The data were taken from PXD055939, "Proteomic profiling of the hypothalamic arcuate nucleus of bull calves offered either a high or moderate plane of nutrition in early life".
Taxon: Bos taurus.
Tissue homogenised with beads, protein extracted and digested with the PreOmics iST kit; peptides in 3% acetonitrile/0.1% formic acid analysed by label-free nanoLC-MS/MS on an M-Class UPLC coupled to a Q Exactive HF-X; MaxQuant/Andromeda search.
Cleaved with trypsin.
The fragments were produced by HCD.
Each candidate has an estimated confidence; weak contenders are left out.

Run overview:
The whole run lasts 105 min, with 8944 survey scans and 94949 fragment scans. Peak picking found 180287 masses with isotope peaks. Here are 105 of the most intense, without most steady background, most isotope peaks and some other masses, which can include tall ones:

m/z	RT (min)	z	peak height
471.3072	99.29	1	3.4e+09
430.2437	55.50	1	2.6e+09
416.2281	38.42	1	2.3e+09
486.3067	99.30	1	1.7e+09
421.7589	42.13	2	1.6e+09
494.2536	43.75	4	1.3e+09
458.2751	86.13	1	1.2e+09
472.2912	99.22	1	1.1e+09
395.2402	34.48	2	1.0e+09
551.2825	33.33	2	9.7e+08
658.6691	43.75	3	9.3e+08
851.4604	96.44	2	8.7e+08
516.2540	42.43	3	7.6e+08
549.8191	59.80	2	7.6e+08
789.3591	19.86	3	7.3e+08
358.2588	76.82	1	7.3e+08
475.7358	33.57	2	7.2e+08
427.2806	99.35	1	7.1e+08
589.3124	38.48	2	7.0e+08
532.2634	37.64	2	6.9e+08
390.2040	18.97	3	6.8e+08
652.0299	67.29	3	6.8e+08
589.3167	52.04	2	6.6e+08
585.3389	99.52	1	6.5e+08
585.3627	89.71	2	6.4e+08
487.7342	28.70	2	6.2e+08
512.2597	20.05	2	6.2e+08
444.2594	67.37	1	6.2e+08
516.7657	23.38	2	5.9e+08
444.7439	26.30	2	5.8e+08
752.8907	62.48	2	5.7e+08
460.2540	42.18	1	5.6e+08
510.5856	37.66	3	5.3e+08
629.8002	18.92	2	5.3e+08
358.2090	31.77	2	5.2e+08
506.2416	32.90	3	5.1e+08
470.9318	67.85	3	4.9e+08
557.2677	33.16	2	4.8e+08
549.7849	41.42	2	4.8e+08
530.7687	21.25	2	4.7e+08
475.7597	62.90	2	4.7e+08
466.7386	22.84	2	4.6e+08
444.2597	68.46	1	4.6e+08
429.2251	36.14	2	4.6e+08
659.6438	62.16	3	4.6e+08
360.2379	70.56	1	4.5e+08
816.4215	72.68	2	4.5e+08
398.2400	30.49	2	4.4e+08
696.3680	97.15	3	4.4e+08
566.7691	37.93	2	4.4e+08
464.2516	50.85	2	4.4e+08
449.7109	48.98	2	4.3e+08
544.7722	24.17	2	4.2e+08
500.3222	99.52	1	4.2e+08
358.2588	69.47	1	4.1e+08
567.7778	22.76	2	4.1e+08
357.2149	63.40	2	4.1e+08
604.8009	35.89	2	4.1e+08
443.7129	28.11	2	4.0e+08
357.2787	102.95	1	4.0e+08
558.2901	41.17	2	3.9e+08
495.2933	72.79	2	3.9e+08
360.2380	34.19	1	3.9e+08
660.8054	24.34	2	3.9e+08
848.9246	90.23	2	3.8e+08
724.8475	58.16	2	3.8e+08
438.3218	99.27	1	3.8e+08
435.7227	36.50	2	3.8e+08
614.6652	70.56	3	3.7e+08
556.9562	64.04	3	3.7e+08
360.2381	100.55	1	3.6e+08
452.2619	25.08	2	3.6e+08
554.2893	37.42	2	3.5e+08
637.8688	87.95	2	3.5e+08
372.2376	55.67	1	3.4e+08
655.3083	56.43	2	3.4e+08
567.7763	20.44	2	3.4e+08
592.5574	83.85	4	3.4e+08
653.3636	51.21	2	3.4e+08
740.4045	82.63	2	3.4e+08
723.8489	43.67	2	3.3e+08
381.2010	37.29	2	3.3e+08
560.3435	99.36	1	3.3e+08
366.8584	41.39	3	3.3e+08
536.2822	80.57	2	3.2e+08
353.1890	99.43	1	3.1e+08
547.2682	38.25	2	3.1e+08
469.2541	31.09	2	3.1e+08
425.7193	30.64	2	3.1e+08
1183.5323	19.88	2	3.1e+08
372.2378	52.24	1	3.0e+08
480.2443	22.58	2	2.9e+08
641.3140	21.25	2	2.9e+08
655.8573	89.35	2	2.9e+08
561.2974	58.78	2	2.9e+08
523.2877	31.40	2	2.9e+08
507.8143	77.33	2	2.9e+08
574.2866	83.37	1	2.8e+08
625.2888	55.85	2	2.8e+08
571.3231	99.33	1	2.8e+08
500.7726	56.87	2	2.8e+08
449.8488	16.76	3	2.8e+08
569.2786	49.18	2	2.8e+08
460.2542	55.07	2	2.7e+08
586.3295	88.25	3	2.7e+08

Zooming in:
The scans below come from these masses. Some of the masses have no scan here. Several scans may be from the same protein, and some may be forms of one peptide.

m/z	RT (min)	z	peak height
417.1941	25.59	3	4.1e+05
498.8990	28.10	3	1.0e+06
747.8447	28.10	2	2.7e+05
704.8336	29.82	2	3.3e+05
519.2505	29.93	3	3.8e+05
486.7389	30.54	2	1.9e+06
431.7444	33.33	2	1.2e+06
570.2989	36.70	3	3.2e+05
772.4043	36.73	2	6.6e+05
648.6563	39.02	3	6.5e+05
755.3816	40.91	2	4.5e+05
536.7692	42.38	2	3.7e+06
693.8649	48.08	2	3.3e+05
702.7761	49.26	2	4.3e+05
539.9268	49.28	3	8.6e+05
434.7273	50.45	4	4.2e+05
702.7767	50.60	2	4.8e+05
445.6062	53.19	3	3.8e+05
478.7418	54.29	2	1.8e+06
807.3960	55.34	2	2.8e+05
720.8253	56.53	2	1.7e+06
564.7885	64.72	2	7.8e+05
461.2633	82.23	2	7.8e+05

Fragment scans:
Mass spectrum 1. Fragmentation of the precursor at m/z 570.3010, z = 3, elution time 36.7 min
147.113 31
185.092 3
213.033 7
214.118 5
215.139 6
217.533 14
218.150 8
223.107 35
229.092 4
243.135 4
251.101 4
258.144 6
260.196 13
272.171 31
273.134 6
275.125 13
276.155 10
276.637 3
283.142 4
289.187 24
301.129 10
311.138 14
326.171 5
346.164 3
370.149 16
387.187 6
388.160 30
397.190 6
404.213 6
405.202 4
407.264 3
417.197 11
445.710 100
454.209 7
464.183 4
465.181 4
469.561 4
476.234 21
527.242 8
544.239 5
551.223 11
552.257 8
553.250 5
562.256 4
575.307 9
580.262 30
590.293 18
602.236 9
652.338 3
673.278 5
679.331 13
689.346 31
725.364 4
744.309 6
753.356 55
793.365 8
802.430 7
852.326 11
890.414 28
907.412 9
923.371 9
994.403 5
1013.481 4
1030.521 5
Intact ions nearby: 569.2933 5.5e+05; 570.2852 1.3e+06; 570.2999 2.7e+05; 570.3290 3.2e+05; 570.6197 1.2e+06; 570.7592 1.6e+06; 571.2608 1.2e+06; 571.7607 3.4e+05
Best hit: IEQIQDSHAAVIQEK
Certainty: 0.90
Next best: none
Annotated peaks: 147.11: y1 +K; 276.16: y2 +E; 404.21: y3 +Q; 243.14: b2 +IE; 476.23: b8++; 258.14: y2-H2O; 387.19: y3-NH3; 725.36: y13-NH3++; 215.14: a2
Probably mixed in: HHAAYVNNLNVAEEK, charge 3, m/z 570.29; its peaks: 275.13: b2; 346.16: b3; 417.20: b4; 580.26: b5; 679.33: b6; 689.35: y6; 802.43: y7; 907.41: b8; 1030.52: y9

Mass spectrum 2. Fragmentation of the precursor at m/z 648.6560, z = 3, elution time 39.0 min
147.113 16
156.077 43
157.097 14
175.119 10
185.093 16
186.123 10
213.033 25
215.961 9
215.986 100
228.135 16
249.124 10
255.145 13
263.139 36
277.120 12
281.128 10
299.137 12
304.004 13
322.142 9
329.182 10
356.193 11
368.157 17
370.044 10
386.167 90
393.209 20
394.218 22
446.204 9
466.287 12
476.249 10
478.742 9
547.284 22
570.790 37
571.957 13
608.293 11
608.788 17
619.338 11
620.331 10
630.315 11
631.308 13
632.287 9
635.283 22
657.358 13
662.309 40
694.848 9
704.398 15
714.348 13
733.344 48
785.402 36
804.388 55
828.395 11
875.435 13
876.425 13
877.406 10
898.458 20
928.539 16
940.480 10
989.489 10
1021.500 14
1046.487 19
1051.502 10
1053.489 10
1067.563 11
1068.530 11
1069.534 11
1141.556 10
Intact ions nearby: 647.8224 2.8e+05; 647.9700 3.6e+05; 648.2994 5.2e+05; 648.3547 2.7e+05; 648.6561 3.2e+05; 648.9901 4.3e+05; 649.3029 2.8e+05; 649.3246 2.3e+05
Best hit: TREAQQALGNAAADATEAR
Certainty: 0.99
Next best: none
Annotated peaks: 175.12: y1 +R; 476.25: y4 +TEA; 547.28: y5 +A; 662.31: y6 +D; 733.34: y7 +A; 804.39: y8 +A; 875.44: y9 +A; 1046.49: y11 +GN; 714.35: b6; 785.40: b7 +A; 898.46: b8 +L; 1069.53: b10 +GN; 570.79: b11++ +A; 1141.56: y12-H2O; 876.43: b18-H2O++; 356.19: int(ALGN)

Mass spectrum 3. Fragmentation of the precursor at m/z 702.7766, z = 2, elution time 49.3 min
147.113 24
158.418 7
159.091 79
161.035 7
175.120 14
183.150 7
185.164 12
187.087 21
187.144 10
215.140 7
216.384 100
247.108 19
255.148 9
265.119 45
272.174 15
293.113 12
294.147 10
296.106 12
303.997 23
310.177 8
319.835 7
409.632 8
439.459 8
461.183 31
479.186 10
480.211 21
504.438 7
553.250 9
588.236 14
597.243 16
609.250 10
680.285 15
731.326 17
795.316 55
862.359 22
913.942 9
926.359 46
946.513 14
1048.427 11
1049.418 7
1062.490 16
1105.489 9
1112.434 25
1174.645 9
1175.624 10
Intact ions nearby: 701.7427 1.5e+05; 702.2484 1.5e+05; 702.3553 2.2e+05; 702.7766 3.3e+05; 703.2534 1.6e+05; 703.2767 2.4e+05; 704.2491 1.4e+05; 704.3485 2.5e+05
Best hit: EYWMDAEGEM[Oxidation]K
Certainty: 0.99
Next best: none
Annotated peaks: 147.11: y1 +K; 294.15: y2 +M[Oxidation]; 480.21: y4 +GE; 609.25: y5 +E; 680.29: y6 +A; 795.32: y7 +D; 926.36: y8 +M; 1112.43: y9 +W; 293.11: b2 +EY; 479.19: b3 +W; 862.36: y8-CH4SO; 461.18: b3-H2O; 265.12: a2; 159.09: immonium W

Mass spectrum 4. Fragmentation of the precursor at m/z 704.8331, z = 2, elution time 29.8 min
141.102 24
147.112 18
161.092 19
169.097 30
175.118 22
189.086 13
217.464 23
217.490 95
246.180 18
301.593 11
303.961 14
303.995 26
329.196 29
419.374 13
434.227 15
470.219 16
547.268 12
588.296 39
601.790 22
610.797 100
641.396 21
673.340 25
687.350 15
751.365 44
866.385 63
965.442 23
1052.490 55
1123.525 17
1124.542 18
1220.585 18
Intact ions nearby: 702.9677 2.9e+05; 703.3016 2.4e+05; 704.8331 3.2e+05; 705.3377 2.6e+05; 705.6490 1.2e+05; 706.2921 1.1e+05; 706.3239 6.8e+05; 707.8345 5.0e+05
Best hit: TSPASVDYPESQK
Certainty: 0.99
Next best: none
Annotated peaks: 147.11: y1 +K; 588.30: y5; 751.37: y6 +Y; 866.39: y7 +D; 965.44: y8 +V; 1052.49: y9 +S; 1123.53: y10 +A; 1220.59: y11 +P; 610.80: y11++; 189.09: b2 +TS; 601.79: y11-H2O++; 161.09: a2; 141.10: int(PA-CO); 169.10: int(PA)

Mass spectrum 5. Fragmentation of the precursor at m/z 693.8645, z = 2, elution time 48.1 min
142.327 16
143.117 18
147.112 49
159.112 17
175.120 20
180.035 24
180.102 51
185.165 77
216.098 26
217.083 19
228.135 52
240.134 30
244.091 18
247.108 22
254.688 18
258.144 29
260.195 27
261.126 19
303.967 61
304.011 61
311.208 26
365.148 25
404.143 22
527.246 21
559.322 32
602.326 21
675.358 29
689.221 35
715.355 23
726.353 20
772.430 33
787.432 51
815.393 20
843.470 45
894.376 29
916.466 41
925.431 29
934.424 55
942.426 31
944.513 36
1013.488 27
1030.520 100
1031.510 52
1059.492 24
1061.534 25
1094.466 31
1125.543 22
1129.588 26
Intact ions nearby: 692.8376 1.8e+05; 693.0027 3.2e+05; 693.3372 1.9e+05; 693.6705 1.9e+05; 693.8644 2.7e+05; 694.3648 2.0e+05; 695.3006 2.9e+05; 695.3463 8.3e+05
Best hit: LGSVNEDLNGQLK
Certainty: 0.99
Next best: none
Annotated peaks: 147.11: y1 +K; 260.20: y2 +L; 559.32: y5 +NGQ; 787.43: y7 +DL; 916.47: y8 +E; 1030.52: y9 +N; 1129.59: y10 +V; 258.14: b3 +LGS; 1013.49: y9-NH3; 240.13: b3-H2O; 925.43: b9-NH3; 143.12: a2

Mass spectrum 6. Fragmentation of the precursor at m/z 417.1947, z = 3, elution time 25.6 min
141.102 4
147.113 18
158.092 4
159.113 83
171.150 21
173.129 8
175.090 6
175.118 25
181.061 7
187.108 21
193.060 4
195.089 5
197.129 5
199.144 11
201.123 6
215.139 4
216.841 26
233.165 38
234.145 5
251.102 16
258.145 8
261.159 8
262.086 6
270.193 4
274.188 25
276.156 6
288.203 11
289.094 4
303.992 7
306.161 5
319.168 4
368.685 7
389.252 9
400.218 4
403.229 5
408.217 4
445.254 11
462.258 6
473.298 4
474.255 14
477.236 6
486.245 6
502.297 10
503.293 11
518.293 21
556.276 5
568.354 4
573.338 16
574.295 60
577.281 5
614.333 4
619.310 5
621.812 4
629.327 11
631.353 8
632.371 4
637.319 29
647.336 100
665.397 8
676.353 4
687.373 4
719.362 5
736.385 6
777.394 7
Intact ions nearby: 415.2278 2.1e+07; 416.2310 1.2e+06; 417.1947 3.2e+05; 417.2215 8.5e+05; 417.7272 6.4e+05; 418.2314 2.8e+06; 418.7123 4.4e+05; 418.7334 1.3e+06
Best hit: DYGHTVDSVEK
Certainty: 0.90
Next best: none
Annotated peaks: 147.11: y1 +K; 276.16: y2 +E; 462.26: y4 +SV; 577.28: y5 +D; 676.35: y6 +V; 777.39: y7 +T; 486.25: y9++ +GH; 258.15: y2-H2O; 477.24: y9-H2O++; 251.10: a2

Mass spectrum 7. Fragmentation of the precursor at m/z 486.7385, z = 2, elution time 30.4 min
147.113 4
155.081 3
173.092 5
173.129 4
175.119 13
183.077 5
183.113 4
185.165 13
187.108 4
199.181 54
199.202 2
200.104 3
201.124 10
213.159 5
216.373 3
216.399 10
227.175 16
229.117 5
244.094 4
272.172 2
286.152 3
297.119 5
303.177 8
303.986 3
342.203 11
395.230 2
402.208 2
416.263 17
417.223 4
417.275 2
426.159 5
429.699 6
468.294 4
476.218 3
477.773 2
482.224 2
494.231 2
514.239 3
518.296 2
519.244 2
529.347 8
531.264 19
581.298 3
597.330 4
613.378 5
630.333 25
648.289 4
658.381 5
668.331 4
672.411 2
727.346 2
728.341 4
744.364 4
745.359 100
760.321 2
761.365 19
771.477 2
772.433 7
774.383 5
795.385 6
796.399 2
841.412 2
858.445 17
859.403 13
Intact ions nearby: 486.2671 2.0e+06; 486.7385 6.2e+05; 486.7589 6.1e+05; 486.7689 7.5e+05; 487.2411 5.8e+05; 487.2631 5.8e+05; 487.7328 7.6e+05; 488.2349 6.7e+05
Best hit: IDM[Oxidation]TTFTK
Certainty: 0.90
Next best: none
Annotated peaks: 147.11: y1 +K; 395.23: y3 +FT; 597.33: y5 +TT; 744.36: y6 +M[Oxidation]; 859.40: y7 +D; 229.12: b2 +ID; 727.35: y6-NH3; 201.12: a2

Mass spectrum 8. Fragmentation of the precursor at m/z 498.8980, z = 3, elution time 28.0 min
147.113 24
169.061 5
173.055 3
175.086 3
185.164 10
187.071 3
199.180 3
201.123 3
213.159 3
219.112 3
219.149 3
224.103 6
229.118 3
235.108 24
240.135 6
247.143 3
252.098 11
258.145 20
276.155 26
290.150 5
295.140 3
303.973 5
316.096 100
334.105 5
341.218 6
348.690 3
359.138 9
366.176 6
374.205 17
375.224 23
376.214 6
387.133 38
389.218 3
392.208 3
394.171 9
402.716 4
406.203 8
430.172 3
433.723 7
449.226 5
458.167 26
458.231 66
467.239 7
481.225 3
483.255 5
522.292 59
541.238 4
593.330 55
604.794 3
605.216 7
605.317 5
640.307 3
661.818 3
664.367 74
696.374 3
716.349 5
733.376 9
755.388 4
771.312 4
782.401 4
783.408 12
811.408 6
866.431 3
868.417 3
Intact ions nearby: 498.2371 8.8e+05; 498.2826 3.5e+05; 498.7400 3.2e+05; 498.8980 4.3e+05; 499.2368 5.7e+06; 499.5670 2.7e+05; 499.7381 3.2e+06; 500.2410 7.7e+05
Best hit: GDNNEVDDRGLYK
Certainty: 0.90
Next best: none
Annotated peaks: 147.11: y1 +K; 376.21: y6++; 866.43: y7 +D; 433.72: y7++; 483.26: y8++ +V; 604.79: y10++ +NE; 661.82: y11++ +N; 173.06: b2 +GD
Probably mixed in: EGM[Oxidation]AAFVEK, charge 2, m/z 499.24; its peaks: 187.07: b2; 276.16: y2; 334.11: b3; 375.22: y3; 522.29: y4; 593.33: y5; 664.37: y6; 868.42: y8

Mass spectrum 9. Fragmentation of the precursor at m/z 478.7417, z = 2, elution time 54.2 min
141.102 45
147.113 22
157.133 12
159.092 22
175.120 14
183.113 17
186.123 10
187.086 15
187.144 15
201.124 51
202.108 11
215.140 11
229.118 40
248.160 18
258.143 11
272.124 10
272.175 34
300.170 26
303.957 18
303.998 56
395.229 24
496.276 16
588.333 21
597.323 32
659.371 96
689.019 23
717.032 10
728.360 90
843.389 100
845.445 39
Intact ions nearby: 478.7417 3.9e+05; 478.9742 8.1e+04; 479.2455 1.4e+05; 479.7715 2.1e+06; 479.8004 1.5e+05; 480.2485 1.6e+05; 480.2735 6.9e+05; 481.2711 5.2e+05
Against scan 7, the neutral mass is about 15.99 Da lighter. The peaks in common include scan 7's b2, y1, y3 and y5. Moved by the same mass: that scan's y6 to 728.36, y7 to 843.39.
Best hit: IDMTTFTK
Certainty: 0.99
Next best: none
Annotated peaks: 147.11: y1 +K; 248.16: y2 +T; 395.23: y3 +F; 496.28: y4 +T; 597.32: y5 +T; 728.36: y6 +M; 843.39: y7 +D; 229.12: b2 +ID; 201.12: a2

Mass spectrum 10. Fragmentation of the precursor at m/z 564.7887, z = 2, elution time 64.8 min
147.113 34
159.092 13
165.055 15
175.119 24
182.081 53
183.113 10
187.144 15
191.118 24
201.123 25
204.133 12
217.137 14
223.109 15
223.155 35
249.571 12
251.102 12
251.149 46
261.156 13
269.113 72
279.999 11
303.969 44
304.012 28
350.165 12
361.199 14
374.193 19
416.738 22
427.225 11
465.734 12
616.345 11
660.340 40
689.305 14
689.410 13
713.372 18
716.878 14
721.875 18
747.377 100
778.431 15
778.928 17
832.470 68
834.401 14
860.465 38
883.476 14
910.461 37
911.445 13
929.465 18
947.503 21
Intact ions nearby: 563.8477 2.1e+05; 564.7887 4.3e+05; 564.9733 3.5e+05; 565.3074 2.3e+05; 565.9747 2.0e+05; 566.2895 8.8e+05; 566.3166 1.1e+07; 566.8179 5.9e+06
Best hit: LDRTFNISY
Certainty: 0.55
Next best: none
Annotated peaks: 182.08: y1 +Y; 269.11: y2 +S; 747.38: b6; 374.19: b6++; 860.47: b7 +I; 947.50: b8 +S; 251.10: y2-H2O; 465.73: b8-NH3++; 201.12: a2; 832.47: a7

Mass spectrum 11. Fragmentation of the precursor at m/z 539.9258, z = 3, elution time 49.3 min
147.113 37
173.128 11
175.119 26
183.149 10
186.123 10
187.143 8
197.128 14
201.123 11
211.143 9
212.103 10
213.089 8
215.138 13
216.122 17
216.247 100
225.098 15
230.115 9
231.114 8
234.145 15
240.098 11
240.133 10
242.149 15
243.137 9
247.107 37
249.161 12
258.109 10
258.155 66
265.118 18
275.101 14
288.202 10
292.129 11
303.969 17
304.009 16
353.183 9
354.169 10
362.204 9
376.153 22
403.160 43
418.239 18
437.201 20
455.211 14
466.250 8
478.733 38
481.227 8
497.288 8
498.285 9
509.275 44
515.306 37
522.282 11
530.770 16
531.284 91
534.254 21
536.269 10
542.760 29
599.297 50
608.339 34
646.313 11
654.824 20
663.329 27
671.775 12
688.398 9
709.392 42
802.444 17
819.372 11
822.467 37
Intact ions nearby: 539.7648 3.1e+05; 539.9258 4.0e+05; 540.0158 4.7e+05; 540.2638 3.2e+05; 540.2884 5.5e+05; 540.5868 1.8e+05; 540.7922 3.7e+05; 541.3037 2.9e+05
Best hit: EYQLQYYDPSRR
Certainty: 0.99
Next best: none
Annotated peaks: 175.12: y1 +R; 515.31: y4 +PSR; 258.16: y4++; 478.73: y7++ +YYD; 542.76: y8++ +Q; 599.30: y9++ +L; 663.33: y10++ +Q; 534.25: b4; 497.29: y4-H2O; 498.29: y4-NH3; 654.82: y10-NH3++; 275.10: b2-H2O; 403.16: b3-H2O; 265.12: a2

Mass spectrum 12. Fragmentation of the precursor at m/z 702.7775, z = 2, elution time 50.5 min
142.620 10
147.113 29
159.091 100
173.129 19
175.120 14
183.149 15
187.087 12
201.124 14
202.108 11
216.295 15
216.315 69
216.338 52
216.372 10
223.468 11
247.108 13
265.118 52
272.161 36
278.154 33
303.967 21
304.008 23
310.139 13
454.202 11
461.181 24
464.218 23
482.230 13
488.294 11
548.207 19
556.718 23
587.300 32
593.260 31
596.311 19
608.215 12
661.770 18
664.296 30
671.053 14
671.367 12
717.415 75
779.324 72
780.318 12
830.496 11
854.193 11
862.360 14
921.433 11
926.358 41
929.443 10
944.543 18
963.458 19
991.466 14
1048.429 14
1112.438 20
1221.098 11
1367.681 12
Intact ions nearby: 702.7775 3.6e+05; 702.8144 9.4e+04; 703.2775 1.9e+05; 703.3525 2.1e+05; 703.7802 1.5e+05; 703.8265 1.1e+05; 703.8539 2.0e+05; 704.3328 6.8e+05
Same precursor as scan 3. A modification may sit on another residue here, which would move the fragments between the two sites. Shared peaks include that scan's y1, y8 and y9.
Best hit: EYWM[Oxidation]DAEGEMK
Certainty: 0.99
Next best: none
Annotated peaks: 147.11: y1 +K; 278.15: y2 +M; 464.22: y4 +GE; 593.26: y5 +E; 664.30: y6 +A; 779.32: y7 +D; 926.36: y8 +M[Oxidation]; 1112.44: y9 +W; 556.72: y9++; 862.36: y8-CH4SO; 548.21: y9-NH3++; 461.18: b3-H2O; 608.22: b4-H2O; 265.12: a2; 159.09: immonium W

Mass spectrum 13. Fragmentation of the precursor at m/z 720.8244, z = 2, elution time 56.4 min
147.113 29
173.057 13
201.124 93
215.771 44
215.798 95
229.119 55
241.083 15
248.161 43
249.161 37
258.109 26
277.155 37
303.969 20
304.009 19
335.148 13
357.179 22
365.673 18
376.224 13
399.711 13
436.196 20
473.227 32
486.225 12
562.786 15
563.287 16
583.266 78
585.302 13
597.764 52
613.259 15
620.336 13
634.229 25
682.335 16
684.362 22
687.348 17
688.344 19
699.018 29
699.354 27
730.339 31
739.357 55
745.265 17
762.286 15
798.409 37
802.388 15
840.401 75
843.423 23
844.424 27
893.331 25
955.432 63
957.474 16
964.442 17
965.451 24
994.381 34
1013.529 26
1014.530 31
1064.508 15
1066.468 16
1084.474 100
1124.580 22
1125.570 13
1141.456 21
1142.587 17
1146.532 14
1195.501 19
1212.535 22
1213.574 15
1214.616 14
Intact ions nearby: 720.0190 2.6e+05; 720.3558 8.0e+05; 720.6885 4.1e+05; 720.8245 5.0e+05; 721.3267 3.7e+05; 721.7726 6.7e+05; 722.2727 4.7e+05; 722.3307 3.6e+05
Best hit: DLQEDTGVFTC[Carbamidomethyl]R
Certainty: 0.99
Next best: none
Annotated peaks: 335.15: y2 +C[Carbamidomethyl]R; 436.20: y3 +T; 583.27: y4 +F; 682.34: y5 +V; 739.36: y6 +G; 840.40: y7 +T; 955.43: y8 +D; 1084.47: y9 +E; 1212.54: y10 +Q; 229.12: b2 +DL; 357.18: b3 +Q; 486.23: b4 +E; 1066.47: y9-H2O; 1195.50: y10-NH3; 597.76: y10-H2O++; 201.12: a2
Probably mixed in: ERVEAVNM[Oxidation]AEGIIHDTETK, charge 3, m/z 720.02; its peaks: 147.11: y1; 248.16: y2; 585.30: b5; 730.34: y6; 798.41: b7; 843.42: y7; 1013.53: y9

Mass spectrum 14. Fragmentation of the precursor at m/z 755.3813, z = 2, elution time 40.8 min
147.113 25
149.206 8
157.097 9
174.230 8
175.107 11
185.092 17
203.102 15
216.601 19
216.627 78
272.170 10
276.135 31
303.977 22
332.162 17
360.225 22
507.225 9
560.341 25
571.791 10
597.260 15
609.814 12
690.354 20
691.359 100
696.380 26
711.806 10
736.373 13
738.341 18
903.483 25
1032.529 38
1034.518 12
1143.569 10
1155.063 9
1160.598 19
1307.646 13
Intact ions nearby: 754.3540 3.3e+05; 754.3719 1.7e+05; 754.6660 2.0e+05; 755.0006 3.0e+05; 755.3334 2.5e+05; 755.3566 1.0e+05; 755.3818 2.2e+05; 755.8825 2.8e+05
Best hit: TTFQENTQSINVK
Certainty: 0.99
Next best: none
Annotated peaks: 147.11: y1 +K; 360.23: y3 +NV; 560.34: y5 +SI; 903.48: y8 +NTQ; 1032.53: y9 +E; 1160.60: y10 +Q; 1307.65: y11 +F; 203.10: b2 +TT; 1143.57: y10-NH3; 571.79: y10-H2O++; 185.09: b2-H2O; 332.16: b3-H2O; 175.11: a2

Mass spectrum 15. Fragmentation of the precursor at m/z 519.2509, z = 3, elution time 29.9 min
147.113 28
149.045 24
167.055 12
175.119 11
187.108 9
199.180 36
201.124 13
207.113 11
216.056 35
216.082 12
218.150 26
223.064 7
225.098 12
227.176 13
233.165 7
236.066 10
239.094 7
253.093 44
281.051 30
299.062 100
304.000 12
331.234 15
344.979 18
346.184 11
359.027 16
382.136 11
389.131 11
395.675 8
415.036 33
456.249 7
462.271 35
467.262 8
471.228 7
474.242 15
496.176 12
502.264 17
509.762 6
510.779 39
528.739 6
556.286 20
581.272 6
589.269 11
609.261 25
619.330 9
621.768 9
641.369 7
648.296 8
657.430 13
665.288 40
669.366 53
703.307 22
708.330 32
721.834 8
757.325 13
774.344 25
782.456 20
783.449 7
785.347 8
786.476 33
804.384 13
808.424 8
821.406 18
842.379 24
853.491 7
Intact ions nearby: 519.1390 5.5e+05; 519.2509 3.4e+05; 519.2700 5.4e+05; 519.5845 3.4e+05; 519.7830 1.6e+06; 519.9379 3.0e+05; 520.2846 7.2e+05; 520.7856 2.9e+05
Best hit: LLSGEDVGHDEGATR
Certainty: 0.90
Next best: none
Annotated peaks: 175.12: y1 +R; 648.30: y6; 785.35: y7 +H; 842.38: y8 +G; 471.23: y9++ +V; 528.74: y10++ +D; 621.77: y12++ +GE; 665.29: y13++ +S; 721.83: y14++ +L; 227.18: b2 +LL; 199.18: a2
Probably mixed in: DHENIVIAK, charge 2, m/z 519.78; its peaks: 147.11: y1; 218.15: y2; 253.09: b2; 331.23: y3; 382.14: b3; 496.18: b4; 609.26: b5; 657.43: y6; 708.33: b6; 786.48: y7

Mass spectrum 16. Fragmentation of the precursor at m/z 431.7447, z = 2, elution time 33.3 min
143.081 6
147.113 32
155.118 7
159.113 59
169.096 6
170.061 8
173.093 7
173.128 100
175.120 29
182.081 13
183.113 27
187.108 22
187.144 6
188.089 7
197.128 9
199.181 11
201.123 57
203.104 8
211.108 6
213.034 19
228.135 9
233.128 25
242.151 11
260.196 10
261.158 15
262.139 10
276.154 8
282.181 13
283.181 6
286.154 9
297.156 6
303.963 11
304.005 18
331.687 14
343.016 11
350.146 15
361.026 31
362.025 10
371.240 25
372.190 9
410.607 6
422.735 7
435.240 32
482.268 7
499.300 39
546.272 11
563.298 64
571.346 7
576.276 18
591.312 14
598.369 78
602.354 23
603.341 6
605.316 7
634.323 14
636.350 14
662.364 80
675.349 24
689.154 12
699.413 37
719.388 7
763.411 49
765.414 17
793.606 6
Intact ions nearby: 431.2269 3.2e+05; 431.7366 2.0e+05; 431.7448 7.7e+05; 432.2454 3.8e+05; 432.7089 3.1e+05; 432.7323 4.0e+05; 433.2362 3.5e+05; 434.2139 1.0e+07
Best hit: VTVQLM[Oxidation]R
Certainty: 0.98
Next best: none
Annotated peaks: 175.12: y1 +R; 435.24: y3 +LM[Oxidation]; 563.30: y4 +Q; 662.36: y5 +V; 331.69: y5++; 763.41: y6 +T; 201.12: b2 +VT; 371.24: y3-CH4SO; 499.30: y4-CH4SO; 546.27: y4-NH3; 598.37: y5-CH4SO; 699.41: y6-CH4SO; 183.11: b2-H2O; 282.18: b3-H2O; 173.13: a2; 422.74: parent-H2O++

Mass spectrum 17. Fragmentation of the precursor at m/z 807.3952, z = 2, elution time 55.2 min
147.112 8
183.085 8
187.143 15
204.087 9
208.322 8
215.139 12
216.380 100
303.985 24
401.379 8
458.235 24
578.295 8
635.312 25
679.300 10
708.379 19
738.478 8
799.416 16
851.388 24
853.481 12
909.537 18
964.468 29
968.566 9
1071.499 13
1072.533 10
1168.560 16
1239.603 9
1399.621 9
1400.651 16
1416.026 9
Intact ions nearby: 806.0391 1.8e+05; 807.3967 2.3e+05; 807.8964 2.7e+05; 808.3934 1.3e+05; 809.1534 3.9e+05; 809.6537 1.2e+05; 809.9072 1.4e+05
Best hit: LTGSSGFITDGPGNYK
Certainty: 0.90
Next best: none
Annotated peaks: 147.11: y1 +K; 578.30: y5; 635.31: y6 +G; 851.39: y8 +TD; 964.47: y9 +I; 1168.56: y11 +GF; 215.14: b2 +LT; 187.14: a2

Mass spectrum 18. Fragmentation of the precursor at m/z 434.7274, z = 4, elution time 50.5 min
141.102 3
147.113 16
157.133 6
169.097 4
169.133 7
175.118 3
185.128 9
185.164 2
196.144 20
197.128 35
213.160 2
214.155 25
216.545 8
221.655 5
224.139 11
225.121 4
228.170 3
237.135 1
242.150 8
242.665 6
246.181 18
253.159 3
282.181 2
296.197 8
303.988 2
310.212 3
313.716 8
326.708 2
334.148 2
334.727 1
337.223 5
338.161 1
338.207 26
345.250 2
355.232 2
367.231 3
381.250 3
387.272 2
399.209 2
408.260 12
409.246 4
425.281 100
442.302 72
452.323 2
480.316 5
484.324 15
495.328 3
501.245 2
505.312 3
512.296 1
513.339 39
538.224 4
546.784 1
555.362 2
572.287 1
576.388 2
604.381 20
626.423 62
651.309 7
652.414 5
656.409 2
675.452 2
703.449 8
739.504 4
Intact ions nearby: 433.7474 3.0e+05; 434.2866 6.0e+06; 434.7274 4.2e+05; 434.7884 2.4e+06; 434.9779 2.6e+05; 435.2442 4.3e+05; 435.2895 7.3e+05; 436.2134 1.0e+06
Best hit: LQPAFSSQDLHIHSR
Certainty: 0.90
Next best: none
Annotated peaks: 175.12: y1 +R; 399.21: y3 +HS; 512.30: y4 +I; 546.78: y9++; 242.15: b2 +LQ; 224.14: b2-H2O; 225.12: b2-NH3; 214.16: a2

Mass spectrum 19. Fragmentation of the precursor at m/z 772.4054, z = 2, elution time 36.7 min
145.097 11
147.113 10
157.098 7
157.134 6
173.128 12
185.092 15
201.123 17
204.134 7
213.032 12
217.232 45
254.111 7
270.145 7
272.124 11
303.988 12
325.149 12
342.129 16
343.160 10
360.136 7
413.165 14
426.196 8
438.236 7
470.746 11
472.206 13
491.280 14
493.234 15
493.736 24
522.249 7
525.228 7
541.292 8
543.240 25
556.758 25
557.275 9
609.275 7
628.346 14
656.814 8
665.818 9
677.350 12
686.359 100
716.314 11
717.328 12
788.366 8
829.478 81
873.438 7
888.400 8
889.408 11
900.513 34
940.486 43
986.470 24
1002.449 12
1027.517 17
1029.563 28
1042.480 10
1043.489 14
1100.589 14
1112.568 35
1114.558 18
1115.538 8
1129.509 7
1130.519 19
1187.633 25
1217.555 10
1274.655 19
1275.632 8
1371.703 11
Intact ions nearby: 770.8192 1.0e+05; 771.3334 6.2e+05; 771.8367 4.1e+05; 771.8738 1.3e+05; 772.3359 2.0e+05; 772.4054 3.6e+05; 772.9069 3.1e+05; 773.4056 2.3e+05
Best hit: TAPSSAEAPLQGSVTK
Certainty: 0.99
Next best: none
Annotated peaks: 147.11: y1 +K; 491.28: y5; 829.48: y8 +PLQ; 900.51: y9 +A; 1029.56: y10 +E; 1100.59: y11 +A; 1187.63: y12 +S; 1274.66: y13 +S; 1371.70: y14 +P; 686.36: y14++; 270.15: b3 +TAP; 677.35: y14-H2O++; 426.20: b5-H2O; 145.10: a2; 254.11: int(PSS-H2O); 272.12: int(PSS); 343.16: int(APSS); 472.21: int(PSSAE); 543.24: int(PSSAEA)

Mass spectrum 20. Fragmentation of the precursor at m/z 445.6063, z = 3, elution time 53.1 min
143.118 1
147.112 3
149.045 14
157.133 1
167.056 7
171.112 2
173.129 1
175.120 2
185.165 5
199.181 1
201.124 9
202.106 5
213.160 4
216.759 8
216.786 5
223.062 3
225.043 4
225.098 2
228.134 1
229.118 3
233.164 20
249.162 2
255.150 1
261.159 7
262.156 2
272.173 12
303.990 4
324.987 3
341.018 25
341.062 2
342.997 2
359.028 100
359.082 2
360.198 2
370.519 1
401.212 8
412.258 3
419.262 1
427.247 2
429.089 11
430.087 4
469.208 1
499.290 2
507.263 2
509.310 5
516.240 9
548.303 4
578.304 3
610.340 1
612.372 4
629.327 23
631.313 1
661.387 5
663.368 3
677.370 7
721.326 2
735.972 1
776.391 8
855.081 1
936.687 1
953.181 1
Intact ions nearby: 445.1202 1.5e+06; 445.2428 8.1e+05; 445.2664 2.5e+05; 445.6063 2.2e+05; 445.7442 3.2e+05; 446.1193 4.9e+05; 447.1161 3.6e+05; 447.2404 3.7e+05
Best hit: GKLEAIITPPPAK
Certainty: 0.50
Next best: none
Annotated peaks: 147.11: y1 +K; 412.26: y4 +PPA; 509.31: y5 +P; 499.29: b5; 612.37: b6 +I; 201.12: y2-NH3

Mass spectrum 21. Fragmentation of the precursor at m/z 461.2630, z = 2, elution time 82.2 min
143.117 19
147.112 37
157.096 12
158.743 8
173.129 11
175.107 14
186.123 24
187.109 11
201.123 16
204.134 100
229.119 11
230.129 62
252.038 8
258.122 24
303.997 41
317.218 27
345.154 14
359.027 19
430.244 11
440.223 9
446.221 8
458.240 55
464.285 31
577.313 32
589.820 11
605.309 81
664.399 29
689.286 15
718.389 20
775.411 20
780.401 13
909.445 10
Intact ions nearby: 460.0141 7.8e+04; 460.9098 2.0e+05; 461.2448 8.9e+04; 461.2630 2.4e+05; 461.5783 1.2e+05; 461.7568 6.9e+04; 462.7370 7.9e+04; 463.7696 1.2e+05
Best hit: no reliable match

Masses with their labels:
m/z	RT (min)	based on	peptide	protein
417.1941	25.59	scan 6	DYGHTVDSVEK	SPTB
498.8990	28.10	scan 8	GDNNEVDDRGLYK	SEC11C
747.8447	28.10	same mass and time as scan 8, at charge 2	GDNNEVDDRGLYK	SEC11C
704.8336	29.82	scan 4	TSPASVDYPESQK	CHAMP1
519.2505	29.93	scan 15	LLSGEDVGHDEGATR	SPTB
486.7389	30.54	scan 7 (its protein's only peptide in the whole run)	IDM[Oxidation]TTFTK	DLK1 (rests on one peptide)
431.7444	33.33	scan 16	VTVQLM[Oxidation]R	Protein HP-20 homolog (Q2KIT0)
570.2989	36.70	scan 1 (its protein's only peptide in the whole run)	IEQIQDSHAAVIQEK	RB1CC1 (rests on one peptide)
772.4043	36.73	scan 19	TAPSSAEAPLQGSVTK	MKRN1
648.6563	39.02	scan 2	TREAQQALGNAAADATEAR	LAMC1
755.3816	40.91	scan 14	TTFQENTQSINVK	SMCHD1
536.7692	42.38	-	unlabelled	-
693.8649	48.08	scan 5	LGSVNEDLNGQLK	SMCHD1
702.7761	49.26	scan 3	EYWMDAEGEM[Oxidation]K	SUB1
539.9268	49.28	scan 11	EYQLQYYDPSRR	NDUFB4
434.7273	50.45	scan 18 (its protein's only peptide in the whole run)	LQPAFSSQDLHIHSR	ADGRG1 (rests on one peptide)
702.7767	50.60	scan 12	EYWM[Oxidation]DAEGEMK	SUB1
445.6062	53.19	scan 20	GKLEAIITPPPAK (uncertain)	MACROH2A1, if the peptide is right
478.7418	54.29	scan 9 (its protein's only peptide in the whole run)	IDMTTFTK	DLK1 (rests on one peptide)
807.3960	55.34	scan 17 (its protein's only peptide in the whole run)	LTGSSGFITDGPGNYK	ATRN (rests on one peptide)
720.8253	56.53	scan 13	DLQEDTGVFTC[Carbamidomethyl]R	Protein HP-20 homolog (Q2KIT0)
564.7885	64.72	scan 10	LDRTFNISY (uncertain)	NDUFB4, if the peptide is right
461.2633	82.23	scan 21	unlabelled	-

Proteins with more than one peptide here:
- Scans 5 and 14: 2 peptides of Structural maintenance of chromosomes flexible hinge domain-containing protein 1 (SMCHD1, A0AAA9RTW0). These scans cover residues 1205-1217 and 1915-1927 of its 2007 residues.
- Scans 6 and 15: 2 peptides of Spectrin beta chain (SPTB, F1MKE9). These scans cover residues 765-779 and 2036-2046 of its 2331 residues.
- Scans 13 and 16: 2 peptides of Protein HP-20 homolog (Q2KIT0). These scans cover residues 98-109 and 127-133 of its 191 residues.